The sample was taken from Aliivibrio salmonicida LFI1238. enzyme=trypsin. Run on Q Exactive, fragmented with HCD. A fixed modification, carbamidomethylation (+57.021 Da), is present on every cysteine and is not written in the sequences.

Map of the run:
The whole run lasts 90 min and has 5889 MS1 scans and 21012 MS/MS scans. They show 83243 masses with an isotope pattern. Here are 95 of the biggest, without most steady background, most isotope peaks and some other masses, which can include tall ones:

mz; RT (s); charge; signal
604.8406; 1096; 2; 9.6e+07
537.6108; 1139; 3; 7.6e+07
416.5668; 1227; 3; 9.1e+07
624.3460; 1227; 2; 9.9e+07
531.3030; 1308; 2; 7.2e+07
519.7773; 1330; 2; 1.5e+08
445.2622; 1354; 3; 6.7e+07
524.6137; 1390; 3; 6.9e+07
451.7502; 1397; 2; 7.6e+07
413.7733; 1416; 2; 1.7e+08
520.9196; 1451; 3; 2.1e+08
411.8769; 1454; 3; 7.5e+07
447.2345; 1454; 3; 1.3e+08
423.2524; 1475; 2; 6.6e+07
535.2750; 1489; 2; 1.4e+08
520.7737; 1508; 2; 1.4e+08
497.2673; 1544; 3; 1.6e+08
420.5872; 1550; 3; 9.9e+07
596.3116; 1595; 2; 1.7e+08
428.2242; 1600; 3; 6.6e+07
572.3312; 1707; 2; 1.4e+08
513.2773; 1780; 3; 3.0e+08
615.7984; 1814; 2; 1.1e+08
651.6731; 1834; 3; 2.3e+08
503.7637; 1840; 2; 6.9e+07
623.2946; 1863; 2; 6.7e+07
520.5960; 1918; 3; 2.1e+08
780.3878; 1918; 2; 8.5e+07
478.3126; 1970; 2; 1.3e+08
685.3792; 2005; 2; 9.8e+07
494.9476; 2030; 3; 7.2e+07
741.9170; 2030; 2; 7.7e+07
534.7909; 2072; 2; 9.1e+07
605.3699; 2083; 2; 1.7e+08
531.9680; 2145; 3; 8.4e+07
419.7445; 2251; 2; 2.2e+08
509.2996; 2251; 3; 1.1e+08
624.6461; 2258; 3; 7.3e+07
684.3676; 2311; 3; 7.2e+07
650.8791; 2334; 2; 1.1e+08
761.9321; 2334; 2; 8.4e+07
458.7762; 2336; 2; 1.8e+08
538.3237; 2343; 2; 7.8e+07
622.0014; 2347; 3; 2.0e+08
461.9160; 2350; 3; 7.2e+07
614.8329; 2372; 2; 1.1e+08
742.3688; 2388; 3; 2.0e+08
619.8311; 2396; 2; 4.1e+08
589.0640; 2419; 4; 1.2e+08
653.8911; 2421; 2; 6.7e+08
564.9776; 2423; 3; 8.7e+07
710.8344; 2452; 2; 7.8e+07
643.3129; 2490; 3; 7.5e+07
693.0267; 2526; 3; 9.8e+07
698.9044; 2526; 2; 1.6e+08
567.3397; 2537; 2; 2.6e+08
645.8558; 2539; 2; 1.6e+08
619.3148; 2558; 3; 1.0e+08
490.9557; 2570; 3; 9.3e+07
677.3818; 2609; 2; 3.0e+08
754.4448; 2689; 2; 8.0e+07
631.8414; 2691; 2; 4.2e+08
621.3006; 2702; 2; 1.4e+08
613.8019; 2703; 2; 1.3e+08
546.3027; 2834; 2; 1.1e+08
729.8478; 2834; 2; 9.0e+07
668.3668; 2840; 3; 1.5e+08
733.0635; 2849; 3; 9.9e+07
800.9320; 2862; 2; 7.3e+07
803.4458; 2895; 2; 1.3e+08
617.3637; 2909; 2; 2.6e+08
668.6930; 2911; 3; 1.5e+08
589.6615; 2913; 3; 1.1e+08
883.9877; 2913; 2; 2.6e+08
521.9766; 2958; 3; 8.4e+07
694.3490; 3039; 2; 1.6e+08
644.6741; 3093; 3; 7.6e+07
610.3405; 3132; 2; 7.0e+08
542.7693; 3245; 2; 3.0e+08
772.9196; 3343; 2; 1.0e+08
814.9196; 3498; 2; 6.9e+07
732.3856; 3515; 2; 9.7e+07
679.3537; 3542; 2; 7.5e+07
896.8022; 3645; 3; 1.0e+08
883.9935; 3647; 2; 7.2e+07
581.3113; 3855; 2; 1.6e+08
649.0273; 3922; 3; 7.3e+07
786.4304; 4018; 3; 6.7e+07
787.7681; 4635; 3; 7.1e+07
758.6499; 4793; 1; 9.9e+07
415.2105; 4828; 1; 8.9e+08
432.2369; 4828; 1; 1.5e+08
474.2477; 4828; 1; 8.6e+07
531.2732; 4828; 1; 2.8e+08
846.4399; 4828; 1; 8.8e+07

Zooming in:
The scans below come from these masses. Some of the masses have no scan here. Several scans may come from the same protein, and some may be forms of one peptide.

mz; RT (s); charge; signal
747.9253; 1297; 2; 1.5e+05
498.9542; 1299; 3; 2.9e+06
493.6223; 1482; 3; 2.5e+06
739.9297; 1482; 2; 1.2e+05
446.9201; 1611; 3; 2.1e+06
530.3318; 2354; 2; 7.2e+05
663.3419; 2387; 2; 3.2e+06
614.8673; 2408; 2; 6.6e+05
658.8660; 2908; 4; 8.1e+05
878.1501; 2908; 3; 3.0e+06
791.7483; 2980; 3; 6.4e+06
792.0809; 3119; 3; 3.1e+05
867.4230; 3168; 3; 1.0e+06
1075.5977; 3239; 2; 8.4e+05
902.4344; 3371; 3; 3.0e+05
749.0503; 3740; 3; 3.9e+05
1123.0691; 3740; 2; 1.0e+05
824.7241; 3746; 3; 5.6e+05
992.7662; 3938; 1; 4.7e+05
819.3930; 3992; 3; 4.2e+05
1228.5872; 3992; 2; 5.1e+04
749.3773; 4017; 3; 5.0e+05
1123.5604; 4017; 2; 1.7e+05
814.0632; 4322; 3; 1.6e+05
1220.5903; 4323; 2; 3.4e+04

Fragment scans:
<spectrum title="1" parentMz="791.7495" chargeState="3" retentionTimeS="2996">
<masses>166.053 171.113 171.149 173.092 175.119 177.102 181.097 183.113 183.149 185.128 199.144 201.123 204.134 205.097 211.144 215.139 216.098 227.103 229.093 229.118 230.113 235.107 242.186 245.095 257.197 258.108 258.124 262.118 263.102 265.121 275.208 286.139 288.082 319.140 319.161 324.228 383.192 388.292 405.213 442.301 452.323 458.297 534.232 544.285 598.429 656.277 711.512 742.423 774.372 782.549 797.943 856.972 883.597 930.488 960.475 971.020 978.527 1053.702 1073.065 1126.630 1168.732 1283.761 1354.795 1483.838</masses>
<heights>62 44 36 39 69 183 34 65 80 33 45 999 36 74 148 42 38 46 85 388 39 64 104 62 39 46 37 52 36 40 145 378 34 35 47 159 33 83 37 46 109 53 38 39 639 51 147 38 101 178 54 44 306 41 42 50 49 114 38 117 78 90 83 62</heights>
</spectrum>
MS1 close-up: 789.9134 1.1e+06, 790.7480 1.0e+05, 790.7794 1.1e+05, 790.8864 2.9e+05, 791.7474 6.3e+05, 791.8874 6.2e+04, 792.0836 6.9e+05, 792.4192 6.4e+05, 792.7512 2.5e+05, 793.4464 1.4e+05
Peptide matches:
1) DLGFNNTQEADDGLTALPLLKK - 99%
Source protein: Chemotaxis protein CheY-3 (cheY, B6EJB9)
Peaks accounted for: internal LG = 171.113, internal TA = 173.092, internal GF-CO = 177.102, internal LP-CO = 183.149, internal AL = 185.128, a2 = 201.123, internal GF = 205.097, internal LP = 211.144, internal LT = 215.139, internal NT = 216.098, internal NN = 229.093, b2 = 229.118, internal TQ = 230.113, internal LK = 242.186, y2-H2O = 257.197, internal QE = 258.108, internal FN = 262.118, y2 = 275.208, b3 = 286.139, internal DDG = 288.082, internal GFN = 319.140, internal LPL = 324.228, y3 = 388.292, y8++ = 442.301, internal PLLK = 452.323, y5 = 598.429, y6 = 711.512, y14++ = 742.423, y7 = 782.549, y15-NH3++ = 797.943, y16++ = 856.972, y8 = 883.597, y18++ = 971.020, y10 = 1053.702, y20++ = 1073.065, y11 = 1168.732, y12 = 1283.761, y13 = 1354.795, y14 = 1483.838

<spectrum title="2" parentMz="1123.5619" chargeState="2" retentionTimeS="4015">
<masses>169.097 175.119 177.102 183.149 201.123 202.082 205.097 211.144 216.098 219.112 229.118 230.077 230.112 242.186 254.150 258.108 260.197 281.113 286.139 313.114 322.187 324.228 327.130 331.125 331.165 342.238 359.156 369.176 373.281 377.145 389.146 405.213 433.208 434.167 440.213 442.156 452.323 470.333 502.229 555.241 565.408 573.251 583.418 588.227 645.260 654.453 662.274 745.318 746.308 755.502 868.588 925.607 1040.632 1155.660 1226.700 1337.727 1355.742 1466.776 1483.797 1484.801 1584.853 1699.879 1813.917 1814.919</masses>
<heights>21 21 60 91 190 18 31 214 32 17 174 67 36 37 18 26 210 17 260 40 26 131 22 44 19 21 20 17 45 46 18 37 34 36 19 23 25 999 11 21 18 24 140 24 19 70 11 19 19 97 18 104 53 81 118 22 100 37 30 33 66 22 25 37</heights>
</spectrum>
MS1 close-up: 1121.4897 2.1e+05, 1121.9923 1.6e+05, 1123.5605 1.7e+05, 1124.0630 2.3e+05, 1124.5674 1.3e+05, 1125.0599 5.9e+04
Peptide matches:
1) DLGFNN(deam)TQEADDGLTALPLLK - 90%
2) DLGFN(deam)NTQEADDGLTALPLLK - 10%
Source protein: Chemotaxis protein CheY-3 (cheY, B6EJB9)
Peaks accounted for, assuming the first: internal GF-CO = 177.102, internal LP-CO = 183.149, a2 = 201.123, internal NN(deam)-CO = 202.082, internal GF = 205.097, internal LP = 211.144, b2 = 229.118, internal NN(deam) = 230.077, internal TQ = 230.112, y2-H2O = 242.186, internal QE = 258.108, y2 = 260.197, b3 = 286.139, internal NN(deam)T-H2O = 313.114, internal LPL = 324.228, internal NN(deam)T = 331.125, internal TQE = 359.156, y3 = 373.281, internal FNN(deam) = 377.145, a4 = 405.213, b4 = 433.208, internal GFNN(deam) = 434.167, y4-H2O = 452.323, y4 = 470.333, y5 = 583.418, y6 = 654.453, b6 = 662.274, b7-H2O = 745.318, y7 = 755.502, y8 = 868.588, y9 = 925.607, y10 = 1040.632, y11 = 1155.660, y12 = 1226.700, y13-H2O = 1337.727, y13 = 1355.742, y14-NH3 = 1466.776, y14 = 1483.797, y14 M+1 = 1484.801, y15 = 1584.853, y16 = 1699.879, y17 = 1813.917, y17 M+1 = 1814.919

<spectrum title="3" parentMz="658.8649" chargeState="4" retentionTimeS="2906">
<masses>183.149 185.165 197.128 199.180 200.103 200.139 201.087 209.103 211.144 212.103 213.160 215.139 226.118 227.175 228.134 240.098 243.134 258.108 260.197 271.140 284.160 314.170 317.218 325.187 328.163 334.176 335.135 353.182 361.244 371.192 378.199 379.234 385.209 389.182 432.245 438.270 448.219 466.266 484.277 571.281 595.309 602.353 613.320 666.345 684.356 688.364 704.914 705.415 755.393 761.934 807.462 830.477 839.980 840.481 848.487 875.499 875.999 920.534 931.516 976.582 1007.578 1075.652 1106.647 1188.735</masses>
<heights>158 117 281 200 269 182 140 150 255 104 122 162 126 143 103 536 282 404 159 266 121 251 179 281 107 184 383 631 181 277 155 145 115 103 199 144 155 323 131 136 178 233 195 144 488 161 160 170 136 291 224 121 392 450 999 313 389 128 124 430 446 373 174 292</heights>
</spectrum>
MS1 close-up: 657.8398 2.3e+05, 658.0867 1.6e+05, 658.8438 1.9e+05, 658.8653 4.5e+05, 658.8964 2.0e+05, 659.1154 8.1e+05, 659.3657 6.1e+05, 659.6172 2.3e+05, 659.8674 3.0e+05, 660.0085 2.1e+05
Peptide matches:
1) EQIIEAAQAGVNGYIVKPFTAATLK - 99%
Source protein: Chemotaxis protein CheY-3 (cheY, B6EJB9)
Peaks accounted for: internal IV-CO = 185.165, internal TL-H2O = 197.128, internal II-CO = 199.180, internal AQ = 200.103, internal EA = 201.087, internal IV = 213.160, internal TL = 215.139, internal II = 227.175, internal AGV = 228.134, b2-H2O = 240.098, internal IE = 243.134, b2 = 258.108, y2 = 260.197, internal AAQ = 271.140, internal IEA = 314.170, internal AQAG = 328.163, internal GYI = 334.176, internal NGY = 335.135, b3-H2O = 353.182, y3 = 361.244, b3 = 371.192, internal IEAA = 385.209, internal NGYI = 448.219, b4-H2O = 466.266, b4 = 484.277, b5-H2O = 595.309, b5 = 613.320, b6-H2O = 666.345, b6 = 684.356, y13++ = 704.914, y13++ M+1 = 705.415, b7 = 755.393, y14++ = 761.934, y8-H2O = 830.477, y16++ = 839.980, y16++ M+1 = 840.481, y8 = 848.487, y17++ = 875.499, y17++ M+1 = 875.999, y9 = 976.582, y10 = 1075.652, y11 = 1188.735

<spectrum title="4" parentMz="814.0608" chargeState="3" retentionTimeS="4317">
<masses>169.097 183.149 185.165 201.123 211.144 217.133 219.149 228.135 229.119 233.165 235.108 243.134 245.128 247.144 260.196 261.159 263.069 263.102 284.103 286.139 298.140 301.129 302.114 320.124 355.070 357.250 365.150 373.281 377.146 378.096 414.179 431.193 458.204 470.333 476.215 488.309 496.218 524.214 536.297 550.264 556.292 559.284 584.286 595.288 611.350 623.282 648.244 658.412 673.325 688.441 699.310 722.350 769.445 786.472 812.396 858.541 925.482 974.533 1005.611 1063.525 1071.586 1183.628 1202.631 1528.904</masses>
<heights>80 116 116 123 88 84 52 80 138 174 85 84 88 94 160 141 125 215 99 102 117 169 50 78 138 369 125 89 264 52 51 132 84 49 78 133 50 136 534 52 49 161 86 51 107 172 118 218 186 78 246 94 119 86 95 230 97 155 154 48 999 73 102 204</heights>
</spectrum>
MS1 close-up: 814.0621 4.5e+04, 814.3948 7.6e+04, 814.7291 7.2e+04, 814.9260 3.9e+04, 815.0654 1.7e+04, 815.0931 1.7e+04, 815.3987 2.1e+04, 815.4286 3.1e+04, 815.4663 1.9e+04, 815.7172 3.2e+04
Peptide matches:
1) GGFDFVVTDWNMPGMQGIDLLK - 99%
Source protein: Chemotaxis protein CheY-3 (cheY, B6EJB9)
Peaks accounted for: y2 = 260.196, internal GID = 286.139, internal GFD = 320.124, y3 = 373.281, b4 = 377.146, internal PGMQ = 414.179, y4 = 488.309, a5 = 496.218, b5 = 524.214, y10++ = 536.297, internal PGMQGI = 584.286, a6 = 595.288, b6 = 623.282, y6 = 658.412, b7 = 722.350, y7-NH3 = 769.445, y7 = 786.472, y9 = 974.533, y10 = 1071.586, y11 = 1202.631

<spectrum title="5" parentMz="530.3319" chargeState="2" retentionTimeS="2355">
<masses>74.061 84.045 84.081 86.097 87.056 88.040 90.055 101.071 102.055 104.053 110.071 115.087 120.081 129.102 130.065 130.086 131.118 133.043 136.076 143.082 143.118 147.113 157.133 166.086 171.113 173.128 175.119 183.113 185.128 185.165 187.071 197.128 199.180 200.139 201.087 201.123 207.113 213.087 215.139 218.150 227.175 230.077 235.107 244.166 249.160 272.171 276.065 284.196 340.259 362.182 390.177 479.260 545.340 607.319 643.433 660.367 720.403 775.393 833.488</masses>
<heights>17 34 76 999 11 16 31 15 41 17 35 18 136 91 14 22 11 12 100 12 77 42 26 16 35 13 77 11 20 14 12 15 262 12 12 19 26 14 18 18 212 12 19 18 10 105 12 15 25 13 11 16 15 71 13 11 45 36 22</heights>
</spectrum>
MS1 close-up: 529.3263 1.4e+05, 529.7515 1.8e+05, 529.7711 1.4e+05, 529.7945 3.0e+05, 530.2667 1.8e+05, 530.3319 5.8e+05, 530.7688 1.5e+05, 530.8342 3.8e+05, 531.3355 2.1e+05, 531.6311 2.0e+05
Peptide matches:
1) LLIIGAGGFAK - 99%
Source protein: Capsular polysaccharide biosynthesis protein NeuD (neuD, B6EHB8)
Peaks accounted for: Imm-K-NH3 = 84.081, Imm-L/I = 86.097, Imm-F = 120.081, y1-H2O = 129.102, y1-NH3 = 130.086, internal IG-CO = 143.118, y1 = 147.113, internal IG = 171.113, a2 = 199.180, y2-H2O = 200.139, y2-NH3 = 201.123, y2 = 218.150, b2 = 227.175, internal IIG = 284.196, b3 = 340.259, y5 = 479.260, y7 = 607.319, y8 = 720.403, y9 = 833.488

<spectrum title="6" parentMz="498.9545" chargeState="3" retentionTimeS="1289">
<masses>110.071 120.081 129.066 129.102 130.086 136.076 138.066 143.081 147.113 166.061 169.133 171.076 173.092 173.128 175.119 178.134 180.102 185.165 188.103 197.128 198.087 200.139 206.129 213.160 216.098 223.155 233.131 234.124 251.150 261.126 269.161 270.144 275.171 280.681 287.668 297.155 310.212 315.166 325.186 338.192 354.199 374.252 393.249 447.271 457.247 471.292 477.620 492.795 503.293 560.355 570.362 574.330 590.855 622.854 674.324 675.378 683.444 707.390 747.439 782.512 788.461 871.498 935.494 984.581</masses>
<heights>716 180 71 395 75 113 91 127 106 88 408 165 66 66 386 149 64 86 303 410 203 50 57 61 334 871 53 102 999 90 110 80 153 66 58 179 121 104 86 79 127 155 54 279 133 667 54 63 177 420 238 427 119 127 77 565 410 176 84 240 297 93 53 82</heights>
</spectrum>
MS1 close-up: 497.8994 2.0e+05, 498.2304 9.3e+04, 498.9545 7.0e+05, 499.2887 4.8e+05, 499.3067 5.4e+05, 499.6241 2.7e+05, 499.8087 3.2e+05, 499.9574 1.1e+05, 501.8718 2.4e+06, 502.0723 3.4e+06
Peptide matches:
1) HLPVLM(ox)ITAEAKR - 99%
Source protein: Chemotaxis protein CheY-3 (cheY, B6EJB9)
Peaks accounted for: Imm-H = 110.071, internal PV-CO = 169.133, internal TA = 173.092, y1 = 175.119, internal VL-CO = 185.165, internal PV = 197.128, internal AK = 200.139, internal VL = 213.160, a2 = 223.155, internal LM(ox)-CO = 233.131, b2 = 251.150, internal LM(ox) = 261.126, b5++ = 280.681, y5++ = 287.668, internal LPV = 310.212, y6++ = 338.192, b6++ = 354.199, y3 = 374.252, b4 = 447.271, internal PVLM(ox) = 457.247, p-CH4SO+++ = 477.620, y4 = 503.293, b5 = 560.355, y5 = 574.330, y11-CH4SO++ = 590.855, y11++ = 622.854, y6 = 675.378, b6 = 707.390, y7 = 788.461, y8-CH4SO = 871.498, y8 = 935.494, y9-CH4SO = 984.581

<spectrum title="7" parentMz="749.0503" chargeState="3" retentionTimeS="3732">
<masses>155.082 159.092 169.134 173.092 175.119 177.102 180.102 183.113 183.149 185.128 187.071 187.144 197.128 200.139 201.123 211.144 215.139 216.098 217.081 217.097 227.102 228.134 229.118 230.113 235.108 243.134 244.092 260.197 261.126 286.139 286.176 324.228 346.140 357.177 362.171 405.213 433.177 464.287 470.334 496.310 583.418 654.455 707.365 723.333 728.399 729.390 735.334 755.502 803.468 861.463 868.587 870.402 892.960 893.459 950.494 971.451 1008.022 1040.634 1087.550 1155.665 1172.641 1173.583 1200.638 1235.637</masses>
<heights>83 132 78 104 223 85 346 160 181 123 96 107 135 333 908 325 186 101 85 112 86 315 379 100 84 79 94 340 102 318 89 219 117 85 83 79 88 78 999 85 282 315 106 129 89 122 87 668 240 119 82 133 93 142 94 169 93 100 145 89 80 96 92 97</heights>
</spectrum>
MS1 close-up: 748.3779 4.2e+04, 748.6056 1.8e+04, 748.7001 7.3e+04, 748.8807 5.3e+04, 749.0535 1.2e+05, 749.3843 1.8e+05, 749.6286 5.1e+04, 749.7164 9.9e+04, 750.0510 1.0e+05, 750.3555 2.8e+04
Relative to scan 2, this peptide measures about 0.98 Da lighter. Recurring here: scan 2's y2, y4, y5, y6, y7, y8, y10 and y11.
Peptide matches:
1) DLGFNNTQEADDGLTALPLLK - 99%
Source protein: Chemotaxis protein CheY-3 (cheY, B6EJB9)
Peaks accounted for: internal TA-H2O = 155.082, internal TA = 173.092, internal LP-CO = 183.149, internal AL = 185.128, internal AD = 187.071, y3++ = 187.144, internal LT-H2O = 197.128, a2 = 201.123, internal LP = 211.144, internal LT = 215.139, internal NT = 216.098, b2 = 229.118, internal TQ = 230.113, y2 = 260.197, b3 = 286.139, internal LTA = 286.176, internal LPL = 324.228, y4 = 470.334, y5 = 583.418, y6 = 654.455, y7 = 755.502, y8 = 868.587, y10 = 1040.634, y11 = 1155.665

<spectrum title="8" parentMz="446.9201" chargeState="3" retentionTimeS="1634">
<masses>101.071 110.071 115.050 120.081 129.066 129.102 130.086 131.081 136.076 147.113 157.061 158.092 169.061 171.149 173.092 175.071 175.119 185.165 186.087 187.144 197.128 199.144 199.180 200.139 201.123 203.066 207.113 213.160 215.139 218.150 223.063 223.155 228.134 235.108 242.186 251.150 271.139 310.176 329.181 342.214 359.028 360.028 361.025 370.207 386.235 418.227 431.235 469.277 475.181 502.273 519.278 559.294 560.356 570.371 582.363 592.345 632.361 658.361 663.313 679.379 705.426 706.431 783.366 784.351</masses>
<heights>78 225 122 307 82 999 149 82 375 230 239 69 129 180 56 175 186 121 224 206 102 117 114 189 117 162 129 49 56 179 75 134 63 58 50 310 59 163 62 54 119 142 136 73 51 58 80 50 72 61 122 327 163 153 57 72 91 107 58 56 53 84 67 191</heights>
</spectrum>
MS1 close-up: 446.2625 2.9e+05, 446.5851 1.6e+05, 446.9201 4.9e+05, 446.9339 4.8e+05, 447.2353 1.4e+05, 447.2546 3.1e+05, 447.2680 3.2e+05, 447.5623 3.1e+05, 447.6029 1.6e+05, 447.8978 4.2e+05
Against scan 6, the neutral mass is about 156.10 Da lighter. Recurring here: scan 6's b2 and b5. Shifted by that mass: that scan's y3 to 218.150 (y2 here), y5 to 418.227 (y4 here), y6 to 519.278 (y5 here), y7 to 632.361 (y6 here).
Peptide matches:
1) HLPVLM(ox)ITAEAK - 99%
Source protein: Chemotaxis protein CheY-3 (cheY, B6EJB9)
Peaks accounted for: Imm-H = 110.071, y1-H2O = 129.102, y1-NH3 = 130.086, y1 = 147.113, y2-H2O = 200.139, y2-NH3 = 201.123, y2 = 218.150, a2 = 223.155, b2 = 251.150, y3-H2O = 329.181, y4 = 418.227, y5 = 519.278, b5 = 560.356, y11-H2O++ = 592.345, y6 = 632.361
Another precursor seems to contribute: VVIVGGGVVGANAAR/3 at m/z 446.93, with y1 = 175.119, b2 = 199.144, y4 = 431.235, y5 = 502.273, y6 = 559.294, b7 = 582.363, y7 = 658.361

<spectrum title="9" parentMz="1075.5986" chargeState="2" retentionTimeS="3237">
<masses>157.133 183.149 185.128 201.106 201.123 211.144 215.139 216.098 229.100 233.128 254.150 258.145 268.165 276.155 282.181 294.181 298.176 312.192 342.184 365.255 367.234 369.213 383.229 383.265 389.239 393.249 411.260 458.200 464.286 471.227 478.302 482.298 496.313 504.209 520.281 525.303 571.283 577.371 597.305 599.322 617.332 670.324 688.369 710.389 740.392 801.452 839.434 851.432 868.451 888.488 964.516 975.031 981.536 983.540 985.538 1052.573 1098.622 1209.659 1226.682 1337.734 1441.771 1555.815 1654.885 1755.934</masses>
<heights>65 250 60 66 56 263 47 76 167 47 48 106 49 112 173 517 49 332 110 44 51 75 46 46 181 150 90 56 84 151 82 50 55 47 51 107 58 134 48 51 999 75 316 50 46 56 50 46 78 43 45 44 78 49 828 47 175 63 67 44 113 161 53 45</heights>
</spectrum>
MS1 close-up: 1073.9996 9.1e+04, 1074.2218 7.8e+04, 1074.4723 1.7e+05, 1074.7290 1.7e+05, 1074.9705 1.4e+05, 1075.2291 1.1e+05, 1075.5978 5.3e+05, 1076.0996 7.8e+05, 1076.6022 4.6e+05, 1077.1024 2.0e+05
Peptide matches:
1) GTPLLLGDIADINLGPQMRR - 60%
2) anything else - 40%
Source protein: Cation efflux system protein (cusA, B6ERY4), if the peptide is right
Peaks accounted for: b4 = 369.213, b5-H2O = 464.286, b5 = 482.298, b6-H2O = 577.371, y14 = 1555.815

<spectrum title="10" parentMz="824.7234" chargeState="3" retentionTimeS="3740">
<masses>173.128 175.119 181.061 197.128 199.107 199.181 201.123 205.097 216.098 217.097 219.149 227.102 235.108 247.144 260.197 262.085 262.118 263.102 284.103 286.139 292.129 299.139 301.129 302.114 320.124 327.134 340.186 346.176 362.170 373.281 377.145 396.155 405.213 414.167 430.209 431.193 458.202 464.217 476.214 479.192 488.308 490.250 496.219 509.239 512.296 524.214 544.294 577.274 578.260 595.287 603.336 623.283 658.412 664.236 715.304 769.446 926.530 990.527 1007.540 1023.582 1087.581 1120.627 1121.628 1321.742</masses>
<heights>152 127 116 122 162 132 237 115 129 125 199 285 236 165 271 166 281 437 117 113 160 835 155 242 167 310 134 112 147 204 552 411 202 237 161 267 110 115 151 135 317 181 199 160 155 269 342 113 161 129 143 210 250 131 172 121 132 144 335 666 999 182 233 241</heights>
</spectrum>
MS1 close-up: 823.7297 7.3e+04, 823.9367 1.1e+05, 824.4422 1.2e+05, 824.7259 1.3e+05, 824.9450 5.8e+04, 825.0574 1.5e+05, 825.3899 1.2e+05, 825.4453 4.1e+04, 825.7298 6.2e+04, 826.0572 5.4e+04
Against scan 4, the neutral mass is about 31.99 Da heavier. Recurring here: that scan's b4, b5, b6, y2, y3, y4 and y6.
Peptide matches:
1) GGFDFVVTDWNM(ox)PGM(ox)QGIDLLK - 90%
Source protein: Chemotaxis protein CheY-3 (cheY, B6EJB9)
Peaks accounted for: y2 = 260.197, b3 = 262.118, internal GID = 286.139, internal M(ox)PG = 302.114, internal GFD = 320.124, internal DFV = 362.170, y3 = 373.281, b4 = 377.145, y4 = 488.308, a5 = 496.219, internal FDFV = 509.239, y10-CH4SO++ = 512.296, b5 = 524.214, y10++ = 544.294, a6 = 595.287, b6 = 623.283, y6 = 658.412, y7-NH3 = 769.446, y9-CH4SO = 926.530, y9 = 990.527, y10-CH4SO = 1023.582, y10 = 1087.581
Another precursor seems to contribute: YYSIIYQLIDEVK/2 at m/z 823.94, with b2 = 327.134, b3 = 414.167, y4 = 490.250, y5 = 603.336, y8 = 1007.540, y9 = 1120.627

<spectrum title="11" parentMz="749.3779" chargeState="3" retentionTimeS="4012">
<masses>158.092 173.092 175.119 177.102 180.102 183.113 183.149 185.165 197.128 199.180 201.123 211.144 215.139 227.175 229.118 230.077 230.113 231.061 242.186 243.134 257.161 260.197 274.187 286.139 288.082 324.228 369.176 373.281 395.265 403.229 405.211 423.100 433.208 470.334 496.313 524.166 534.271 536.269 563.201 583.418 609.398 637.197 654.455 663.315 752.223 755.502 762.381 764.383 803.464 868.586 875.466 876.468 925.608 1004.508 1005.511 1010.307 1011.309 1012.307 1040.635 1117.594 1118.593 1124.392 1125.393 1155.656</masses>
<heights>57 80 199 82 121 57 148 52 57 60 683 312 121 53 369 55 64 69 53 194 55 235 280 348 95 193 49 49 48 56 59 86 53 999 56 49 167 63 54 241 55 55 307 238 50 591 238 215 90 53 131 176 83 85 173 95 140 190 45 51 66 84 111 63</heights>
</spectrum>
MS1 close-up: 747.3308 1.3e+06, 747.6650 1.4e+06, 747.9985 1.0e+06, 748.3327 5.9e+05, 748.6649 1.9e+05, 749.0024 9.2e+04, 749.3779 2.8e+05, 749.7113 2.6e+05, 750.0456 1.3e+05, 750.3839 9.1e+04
Peptide matches:
1) DLGFNN(deam)TQEADDGLTALPLLK - 40%
2) DLGFN(deam)NTQEADDGLTALPLLK - 35%
3) DLGFNNTQ(deam)EADDGLTALPLLK - 20%
Source protein: Chemotaxis protein CheY-3 (cheY, B6EJB9)
Peaks accounted for, assuming the first: internal TA = 173.092, internal LP-CO = 183.149, internal LT-H2O = 197.128, internal LL-CO = 199.180, a2 = 201.123, internal LP = 211.144, internal LT = 215.139, internal LL = 227.175, b2 = 229.118, internal NN(deam) = 230.077, internal TQ = 230.113, internal DD = 231.061, y2-H2O = 242.186, y2 = 260.197, b3 = 286.139, internal DDG = 288.082, internal LPL = 324.228, y3 = 373.281, internal ALPL = 395.265, a4 = 405.211, b4 = 433.208, y4 = 470.334, y5 = 583.418, y6 = 654.455, y7 = 755.502, y8 = 868.586, y9 = 925.608, y10 = 1040.635, y11 = 1155.656

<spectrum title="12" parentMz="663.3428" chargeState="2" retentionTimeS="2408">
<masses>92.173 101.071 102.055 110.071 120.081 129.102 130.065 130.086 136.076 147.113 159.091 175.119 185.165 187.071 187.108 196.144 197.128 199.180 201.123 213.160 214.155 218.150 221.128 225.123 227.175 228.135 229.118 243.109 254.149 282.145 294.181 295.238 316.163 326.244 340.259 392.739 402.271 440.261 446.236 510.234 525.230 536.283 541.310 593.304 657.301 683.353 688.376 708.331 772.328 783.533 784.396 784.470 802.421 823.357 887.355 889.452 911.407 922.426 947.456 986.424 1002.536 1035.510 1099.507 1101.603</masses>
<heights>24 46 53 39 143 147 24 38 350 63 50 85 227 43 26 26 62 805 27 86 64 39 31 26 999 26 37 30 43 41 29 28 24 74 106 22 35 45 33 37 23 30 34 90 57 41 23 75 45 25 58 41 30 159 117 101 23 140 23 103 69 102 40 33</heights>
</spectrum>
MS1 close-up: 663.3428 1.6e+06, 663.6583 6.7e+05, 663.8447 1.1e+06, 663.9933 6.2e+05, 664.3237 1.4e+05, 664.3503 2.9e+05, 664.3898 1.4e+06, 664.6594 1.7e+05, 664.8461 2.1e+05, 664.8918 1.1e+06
Peptide matches:
1) ILIVDDFSTM(ox)R - 99%
Source protein: Chemotaxis protein CheY-3 (cheY, B6EJB9)
Peaks accounted for: Imm-F = 120.081, y1 = 175.119, internal IV-CO = 185.165, a2 = 199.180, internal IV = 213.160, b2 = 227.175, internal LIV = 326.244, b3 = 340.259, y4-CH4SO = 446.236, y4 = 510.234, y5-CH4SO = 593.304, y5 = 657.301, y6-CH4SO = 708.331, y6 = 772.328, y7-CH4SO = 823.357, y7 = 887.355, y8-CH4SO = 922.426, y8 = 986.424, y9-CH4SO = 1035.510, y9 = 1099.507

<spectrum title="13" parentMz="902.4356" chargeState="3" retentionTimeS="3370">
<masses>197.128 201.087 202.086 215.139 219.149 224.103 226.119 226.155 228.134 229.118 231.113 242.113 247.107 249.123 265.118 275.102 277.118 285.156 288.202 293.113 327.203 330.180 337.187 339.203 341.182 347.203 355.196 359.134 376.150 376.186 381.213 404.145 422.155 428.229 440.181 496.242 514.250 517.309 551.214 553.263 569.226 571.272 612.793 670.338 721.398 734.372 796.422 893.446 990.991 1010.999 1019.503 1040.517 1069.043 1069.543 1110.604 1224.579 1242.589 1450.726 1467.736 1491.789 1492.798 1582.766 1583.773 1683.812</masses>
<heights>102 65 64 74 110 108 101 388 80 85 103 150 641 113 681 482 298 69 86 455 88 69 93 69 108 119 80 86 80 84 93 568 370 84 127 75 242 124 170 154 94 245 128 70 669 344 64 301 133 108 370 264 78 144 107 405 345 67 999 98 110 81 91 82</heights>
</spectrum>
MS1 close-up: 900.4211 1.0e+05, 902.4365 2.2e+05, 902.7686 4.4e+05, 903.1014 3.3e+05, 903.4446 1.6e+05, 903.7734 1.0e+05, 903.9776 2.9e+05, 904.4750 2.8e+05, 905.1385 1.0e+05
Peptide matches: not identified

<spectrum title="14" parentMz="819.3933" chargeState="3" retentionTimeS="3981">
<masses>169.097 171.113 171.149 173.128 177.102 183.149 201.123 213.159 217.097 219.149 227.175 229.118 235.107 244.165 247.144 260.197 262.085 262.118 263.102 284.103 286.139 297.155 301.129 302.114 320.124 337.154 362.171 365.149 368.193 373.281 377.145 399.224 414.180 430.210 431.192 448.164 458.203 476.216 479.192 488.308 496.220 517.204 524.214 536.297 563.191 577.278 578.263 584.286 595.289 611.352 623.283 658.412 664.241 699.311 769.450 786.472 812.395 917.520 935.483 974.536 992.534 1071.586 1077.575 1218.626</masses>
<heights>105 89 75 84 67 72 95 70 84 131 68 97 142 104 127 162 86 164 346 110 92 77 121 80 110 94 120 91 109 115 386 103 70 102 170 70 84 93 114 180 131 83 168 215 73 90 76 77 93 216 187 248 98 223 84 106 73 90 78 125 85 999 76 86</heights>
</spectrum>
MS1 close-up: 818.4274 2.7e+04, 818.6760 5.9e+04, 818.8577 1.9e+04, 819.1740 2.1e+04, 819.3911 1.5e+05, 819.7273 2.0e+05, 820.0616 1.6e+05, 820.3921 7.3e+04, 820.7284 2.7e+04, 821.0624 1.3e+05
Against scan 10, this peptide measures about 15.99 Da lighter. Recurring here: scan 10's b3, b4, b5, b6, y2, y3, y4 and y6. Shifted by that mass, divided by the ion's charge: that scan's y9 to 974.536, y10 to 1071.586, y10++ to 536.297.
Peptide matches:
1) GGFDFVVTDWNM(ox)PGMQGIDLLK - 99%
Source protein: Chemotaxis protein CheY-3 (cheY, B6EJB9)
Peaks accounted for: y2 = 260.197, b3 = 262.118, internal GID = 286.139, internal GFD = 320.124, internal DFV = 362.171, y3 = 373.281, b4 = 377.145, internal GIDL = 399.224, internal PGMQ = 414.180, internal MQGI = 430.210, internal WNM(ox) = 448.164, y4 = 488.308, a5 = 496.220, internal TDWN = 517.204, b5 = 524.214, y10++ = 536.297, internal DWNM(ox) = 563.191, internal PGMQGI = 584.286, a6 = 595.289, b6 = 623.283, y6 = 658.412, y7-NH3 = 769.450, y7 = 786.472, y8 = 917.520, y9 = 974.536, y10 = 1071.586, y11 = 1218.626

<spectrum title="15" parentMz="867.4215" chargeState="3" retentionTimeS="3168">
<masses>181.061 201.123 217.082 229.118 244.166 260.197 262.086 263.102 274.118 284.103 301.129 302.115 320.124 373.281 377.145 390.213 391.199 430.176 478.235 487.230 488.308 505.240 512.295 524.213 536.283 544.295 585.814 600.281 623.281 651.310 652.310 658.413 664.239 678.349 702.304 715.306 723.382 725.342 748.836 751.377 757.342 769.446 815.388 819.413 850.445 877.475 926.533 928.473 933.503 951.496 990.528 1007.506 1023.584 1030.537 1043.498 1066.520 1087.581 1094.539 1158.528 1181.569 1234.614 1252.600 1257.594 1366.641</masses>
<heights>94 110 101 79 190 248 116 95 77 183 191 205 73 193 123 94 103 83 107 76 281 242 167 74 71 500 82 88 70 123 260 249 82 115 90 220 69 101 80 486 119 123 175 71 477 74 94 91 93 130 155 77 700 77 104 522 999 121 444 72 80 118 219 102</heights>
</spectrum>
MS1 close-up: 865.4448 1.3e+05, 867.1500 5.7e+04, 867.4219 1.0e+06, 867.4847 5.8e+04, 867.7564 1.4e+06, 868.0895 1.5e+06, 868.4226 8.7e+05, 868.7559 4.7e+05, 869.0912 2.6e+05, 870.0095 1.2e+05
Against scan 10, the neutral mass is about 128.09 Da heavier. Recurring here: that scan's y2, y3, y4, y6, y9, y10 and y10++. Shifted by that mass: that scan's b3 to 390.213 (b4 here), b4 to 505.240 (b5 here), b5 to 652.310 (b6 here), b6 to 751.377 (b7 here).
Peptide matches:
1) KGGFDFVVTDWNM(ox)PGM(ox)QGIDLLK - 99%
Source protein: Chemotaxis protein CheY-3 (cheY, B6EJB9)
Peaks accounted for: internal VT = 201.123, internal ID = 229.118, y2 = 260.197, internal NM(ox) = 262.086, internal FD = 263.102, internal DW-CO = 274.118, internal WN = 301.129, internal DW = 302.115, internal GFD = 320.124, y3 = 373.281, internal GGFD = 377.145, b4 = 390.213, internal PGM(ox)Q = 430.176, b5-H2O = 487.230, y4 = 488.308, b5 = 505.240, y10-CH4SO++ = 512.295, y10++ = 544.295, internal PGM(ox)QGI = 600.281, b6 = 652.310, y6 = 658.413, a7 = 723.382, b13-NH3++ = 748.836, b7 = 751.377, b13++ = 757.342, y7-NH3 = 769.446, b8 = 850.445, y9-CH4SO = 926.533, y8 = 933.503, b9 = 951.496, y9 = 990.528, y10-CH4SO = 1023.584, b10 = 1066.520, y10 = 1087.581, y11 = 1234.614, b11 = 1252.600, b12 = 1366.641
Another precursor seems to contribute: DTVRDDLLDDVYSSTDLSLSM(ox)PK/3 at m/z 867.75, with b2 = 217.082, y2 = 244.166, y3 = 391.199, y4 = 478.235, y6 = 678.349, b6 = 702.304, b7 = 815.388, b8 = 928.473, y9 = 1007.506, b9 = 1043.498, y10 = 1094.539, b10 = 1158.528, y11 = 1181.569, b11 = 1257.594

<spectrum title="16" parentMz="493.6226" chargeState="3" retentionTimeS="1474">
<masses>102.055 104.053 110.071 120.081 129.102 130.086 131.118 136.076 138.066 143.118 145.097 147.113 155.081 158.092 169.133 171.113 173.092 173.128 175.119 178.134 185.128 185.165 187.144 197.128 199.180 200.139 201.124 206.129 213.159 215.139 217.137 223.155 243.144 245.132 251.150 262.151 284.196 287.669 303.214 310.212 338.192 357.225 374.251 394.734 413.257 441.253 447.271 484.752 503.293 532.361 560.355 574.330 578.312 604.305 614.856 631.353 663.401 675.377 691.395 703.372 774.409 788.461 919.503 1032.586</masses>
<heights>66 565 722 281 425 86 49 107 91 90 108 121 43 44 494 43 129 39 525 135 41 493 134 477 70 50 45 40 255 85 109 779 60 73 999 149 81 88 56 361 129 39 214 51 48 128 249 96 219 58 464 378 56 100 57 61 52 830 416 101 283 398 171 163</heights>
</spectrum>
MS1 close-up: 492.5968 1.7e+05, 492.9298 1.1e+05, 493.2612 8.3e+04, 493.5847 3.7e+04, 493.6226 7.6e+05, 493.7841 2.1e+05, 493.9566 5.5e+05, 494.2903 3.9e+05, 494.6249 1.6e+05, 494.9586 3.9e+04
Against scan 6, this peptide measures about 16.00 Da lighter. Shared peaks include scan 6's y1, y3, y4, y5, y5++, y6, y6++ and y7. Moved by the same mass, divided by the ion's charge: scan 6's b6 to 691.395, y8 to 919.503, y11++ to 614.856.
Peptide matches:
1) HLPVLMITAEAKR - 99%
Source protein: Chemotaxis protein CheY-3 (cheY, B6EJB9)
Peaks accounted for: Imm-E = 102.055, Imm-M = 104.053, Imm-H = 110.071, internal TA-CO = 145.097, internal TA-H2O = 155.081, y1-NH3 = 158.092, internal PV-CO = 169.133, internal TA = 173.092, y1 = 175.119, internal VL-CO = 185.165, internal IT-CO = 187.144, internal PV = 197.128, internal AK = 200.139, internal VL = 213.159, internal IT = 215.139, internal LM-CO = 217.137, a2 = 223.155, y4-H2O++ = 243.144, internal LM = 245.132, b2 = 251.150, y5++ = 287.669, y2 = 303.214, internal LPV = 310.212, y6++ = 338.192, y3-NH3 = 357.225, y3 = 374.251, y7++ = 394.734, internal PVLM = 441.253, b4 = 447.271, y4 = 503.293, a5 = 532.361, b5 = 560.355, y5 = 574.330, y11++ = 614.856, a6 = 663.401, y6 = 675.377, b6 = 691.395, y7 = 788.461, y8 = 919.503, y9 = 1032.586

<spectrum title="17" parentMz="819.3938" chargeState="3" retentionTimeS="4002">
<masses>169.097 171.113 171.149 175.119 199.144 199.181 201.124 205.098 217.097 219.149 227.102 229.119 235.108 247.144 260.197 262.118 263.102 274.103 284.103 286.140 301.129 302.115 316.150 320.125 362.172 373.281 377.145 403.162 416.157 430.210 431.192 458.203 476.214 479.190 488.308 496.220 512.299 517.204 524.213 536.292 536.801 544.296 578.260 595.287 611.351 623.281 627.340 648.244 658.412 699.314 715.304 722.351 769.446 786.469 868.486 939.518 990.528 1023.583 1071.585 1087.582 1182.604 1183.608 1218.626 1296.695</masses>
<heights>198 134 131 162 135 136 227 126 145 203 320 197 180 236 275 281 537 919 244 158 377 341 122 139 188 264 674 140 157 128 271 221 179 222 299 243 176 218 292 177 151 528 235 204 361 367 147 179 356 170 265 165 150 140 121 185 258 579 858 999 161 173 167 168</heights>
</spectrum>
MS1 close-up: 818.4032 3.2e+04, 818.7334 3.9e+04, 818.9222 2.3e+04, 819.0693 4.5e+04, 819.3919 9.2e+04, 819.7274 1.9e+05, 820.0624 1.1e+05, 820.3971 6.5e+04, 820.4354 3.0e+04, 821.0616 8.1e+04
Same precursor as scan 14 and at about the same time. A modification may sit on another residue here, which would move the fragments between the two sites. Recurring here: that scan's b5, b6, y2, y3, y4, y6, y7 and y11.
Peptide matches:
1) GGFDFVVTDWNMPGM(ox)QGIDLLK - 98%
Source protein: Chemotaxis protein CheY-3 (cheY, B6EJB9)
Peaks accounted for: y2 = 260.197, b3 = 262.118, internal GID = 286.140, internal PGM(ox) = 302.115, internal VTD = 316.150, internal GFD = 320.125, internal DFV = 362.172, y3 = 373.281, b4 = 377.145, internal TDW = 403.162, internal DWN = 416.157, y4 = 488.308, a5 = 496.220, y10-CH4SO++ = 512.299, internal TDWN = 517.204, b5 = 524.213, y10++ = 544.296, a6 = 595.287, b6 = 623.281, y6 = 658.412, b7 = 722.351, y7-NH3 = 769.446, y7 = 786.469, y9 = 990.528, y10-CH4SO = 1023.583, y10 = 1087.582, y11 = 1218.626

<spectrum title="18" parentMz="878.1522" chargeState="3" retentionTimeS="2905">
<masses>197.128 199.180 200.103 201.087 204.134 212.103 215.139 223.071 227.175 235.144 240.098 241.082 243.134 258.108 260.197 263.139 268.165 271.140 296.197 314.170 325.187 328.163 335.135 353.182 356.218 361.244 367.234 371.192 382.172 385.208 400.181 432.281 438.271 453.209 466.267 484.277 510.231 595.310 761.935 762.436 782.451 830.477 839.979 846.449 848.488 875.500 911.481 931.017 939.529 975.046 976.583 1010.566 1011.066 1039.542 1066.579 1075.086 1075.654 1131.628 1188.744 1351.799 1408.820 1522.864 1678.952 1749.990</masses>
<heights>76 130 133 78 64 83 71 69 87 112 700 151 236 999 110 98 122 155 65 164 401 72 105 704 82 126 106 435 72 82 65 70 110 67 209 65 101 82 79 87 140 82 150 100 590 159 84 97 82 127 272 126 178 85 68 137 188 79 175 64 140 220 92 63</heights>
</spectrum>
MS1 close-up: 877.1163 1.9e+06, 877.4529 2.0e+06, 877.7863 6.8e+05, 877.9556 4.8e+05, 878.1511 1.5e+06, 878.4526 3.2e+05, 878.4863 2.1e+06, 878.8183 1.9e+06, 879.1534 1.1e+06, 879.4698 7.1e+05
The same neutral mass as scan 3, at another charge and at about the same time. Shared peaks include scan 3's y3, y8, y9, y10, y11, y14++, y16++ and y17++.
Peptide matches:
1) EQIIEAAQAGVNGYIVKPFTAATLK - 99%
Source protein: Chemotaxis protein CheY-3 (cheY, B6EJB9)
Peaks accounted for: internal TL-H2O = 197.128, internal II-CO = 199.180, internal AQ = 200.103, internal EA = 201.087, internal TL = 215.139, internal II = 227.175, b2-H2O = 240.098, b2-NH3 = 241.082, internal IE = 243.134, b2 = 258.108, y2 = 260.197, internal AAQ = 271.140, internal IEA = 314.170, internal AQAG = 328.163, internal NGY = 335.135, b3-H2O = 353.182, internal IIE = 356.218, y3 = 361.244, b3 = 371.192, internal IEAA = 385.208, internal EAAQ = 400.181, y4 = 432.281, b4-H2O = 466.267, b4 = 484.277, b5-H2O = 595.310, y14++ = 761.935, y14++ M+1 = 762.436, y8-H2O = 830.477, y16++ = 839.979, y8 = 848.488, y17++ = 875.500, y18-NH3++ = 931.017, y18++ = 939.529, y19++ = 975.046, y9 = 976.583, y20++ = 1010.566, y20++ M+1 = 1011.066, y21-NH3++ = 1066.579, y21++ = 1075.086, y10 = 1075.654, y22++ = 1131.628, y11 = 1188.744, y12 = 1351.799, y13 = 1408.820, y14 = 1522.864, y16 = 1678.952, y17 = 1749.990

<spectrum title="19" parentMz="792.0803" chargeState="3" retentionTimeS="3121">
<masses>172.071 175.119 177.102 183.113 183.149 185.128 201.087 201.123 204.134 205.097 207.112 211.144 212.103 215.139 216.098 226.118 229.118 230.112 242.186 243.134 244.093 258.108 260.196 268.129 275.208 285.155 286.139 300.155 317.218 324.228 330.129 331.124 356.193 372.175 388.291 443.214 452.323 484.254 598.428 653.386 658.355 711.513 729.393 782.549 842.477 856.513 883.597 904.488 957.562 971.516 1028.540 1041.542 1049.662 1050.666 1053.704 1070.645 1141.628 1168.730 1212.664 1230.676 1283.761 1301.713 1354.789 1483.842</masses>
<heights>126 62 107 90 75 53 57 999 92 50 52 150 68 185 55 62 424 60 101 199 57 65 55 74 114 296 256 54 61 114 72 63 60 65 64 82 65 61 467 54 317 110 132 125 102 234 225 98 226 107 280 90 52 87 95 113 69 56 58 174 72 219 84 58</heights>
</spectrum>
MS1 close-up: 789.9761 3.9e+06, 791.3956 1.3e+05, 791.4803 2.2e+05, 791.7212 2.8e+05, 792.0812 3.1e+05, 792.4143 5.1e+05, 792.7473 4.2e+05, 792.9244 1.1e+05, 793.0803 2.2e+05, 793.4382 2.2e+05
Peptide matches:
1) DLGFNNTQEADDGLTALPLLKK with an M+1 precursor - 35%
2) DLGFN(deam)NTQEADDGLTALPLLKK - 25%
3) DLGFNN(deam)TQEADDGLTALPLLKK - 20%
4) DLGFNNTQ(deam)EADDGLTALPLLKK - 5%
Source protein: Chemotaxis protein CheY-3 (cheY, B6EJB9)
Peaks accounted for, assuming the first: a2 = 201.123, b2 = 229.118, b3-H2O = 268.129, y2 = 275.208, b3 = 286.139, internal LPL = 324.228, y3 = 388.291, internal PLLK = 452.323, y5 = 598.428, y6 = 711.513, y7 = 782.549, y8 = 883.597, y10 = 1053.704, y11 = 1168.730, y12 = 1283.761, y13 = 1354.789, y14 = 1483.842

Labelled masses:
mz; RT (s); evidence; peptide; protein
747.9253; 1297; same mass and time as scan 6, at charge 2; HLPVLM(ox)ITAEAKR; cheY
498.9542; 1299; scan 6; HLPVLM(ox)ITAEAKR; cheY
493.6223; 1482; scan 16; HLPVLMITAEAKR; cheY
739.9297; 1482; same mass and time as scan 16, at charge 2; HLPVLMITAEAKR; cheY
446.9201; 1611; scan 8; HLPVLM(ox)ITAEAK; cheY
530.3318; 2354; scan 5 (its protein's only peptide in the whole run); LLIIGAGGFAK; neuD (rests on one peptide)
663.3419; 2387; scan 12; ILIVDDFSTM(ox)R; cheY
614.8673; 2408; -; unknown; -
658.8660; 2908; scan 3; EQIIEAAQAGVNGYIVKPFTAATLK; cheY
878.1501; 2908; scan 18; EQIIEAAQAGVNGYIVKPFTAATLK; cheY
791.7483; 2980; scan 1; DLGFNNTQEADDGLTALPLLKK; cheY
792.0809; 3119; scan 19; DLGFNNTQEADDGLTALPLLKK with an M+1 precursor (modification uncertain); cheY
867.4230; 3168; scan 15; KGGFDFVVTDWNM(ox)PGM(ox)QGIDLLK; cheY
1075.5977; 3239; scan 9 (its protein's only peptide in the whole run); GTPLLLGDIADINLGPQMRR (uncertain); cusA, if the peptide is right (rests on one peptide)
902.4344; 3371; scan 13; unknown; -
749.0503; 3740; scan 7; DLGFNNTQEADDGLTALPLLK; cheY
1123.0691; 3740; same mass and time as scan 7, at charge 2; DLGFNNTQEADDGLTALPLLK; cheY
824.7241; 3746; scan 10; GGFDFVVTDWNM(ox)PGM(ox)QGIDLLK; cheY
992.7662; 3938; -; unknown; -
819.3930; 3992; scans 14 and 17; GGFDFVVTDWNM(ox)PGMQGIDLLK; cheY
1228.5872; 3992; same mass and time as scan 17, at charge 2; GGFDFVVTDWNMPGM(ox)QGIDLLK; cheY
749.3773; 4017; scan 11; DLGFNN(deam)TQEADDGLTALPLLK (site uncertain); cheY
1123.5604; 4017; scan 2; DLGFNN(deam)TQEADDGLTALPLLK (site uncertain); cheY
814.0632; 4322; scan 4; GGFDFVVTDWNMPGMQGIDLLK; cheY
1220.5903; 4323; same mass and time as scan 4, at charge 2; GGFDFVVTDWNMPGMQGIDLLK; cheY

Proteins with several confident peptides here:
- Scans 1, 2, 3, 4, 6, 7, 8, 10, 11, 12, 14, 15, 16, 17, 18 and 19: 8 peptides of Chemotaxis protein CheY-3 (cheY, B6EJB9). These scans cover residues 3-13, 22-65 and 75-112 of its 122 residues.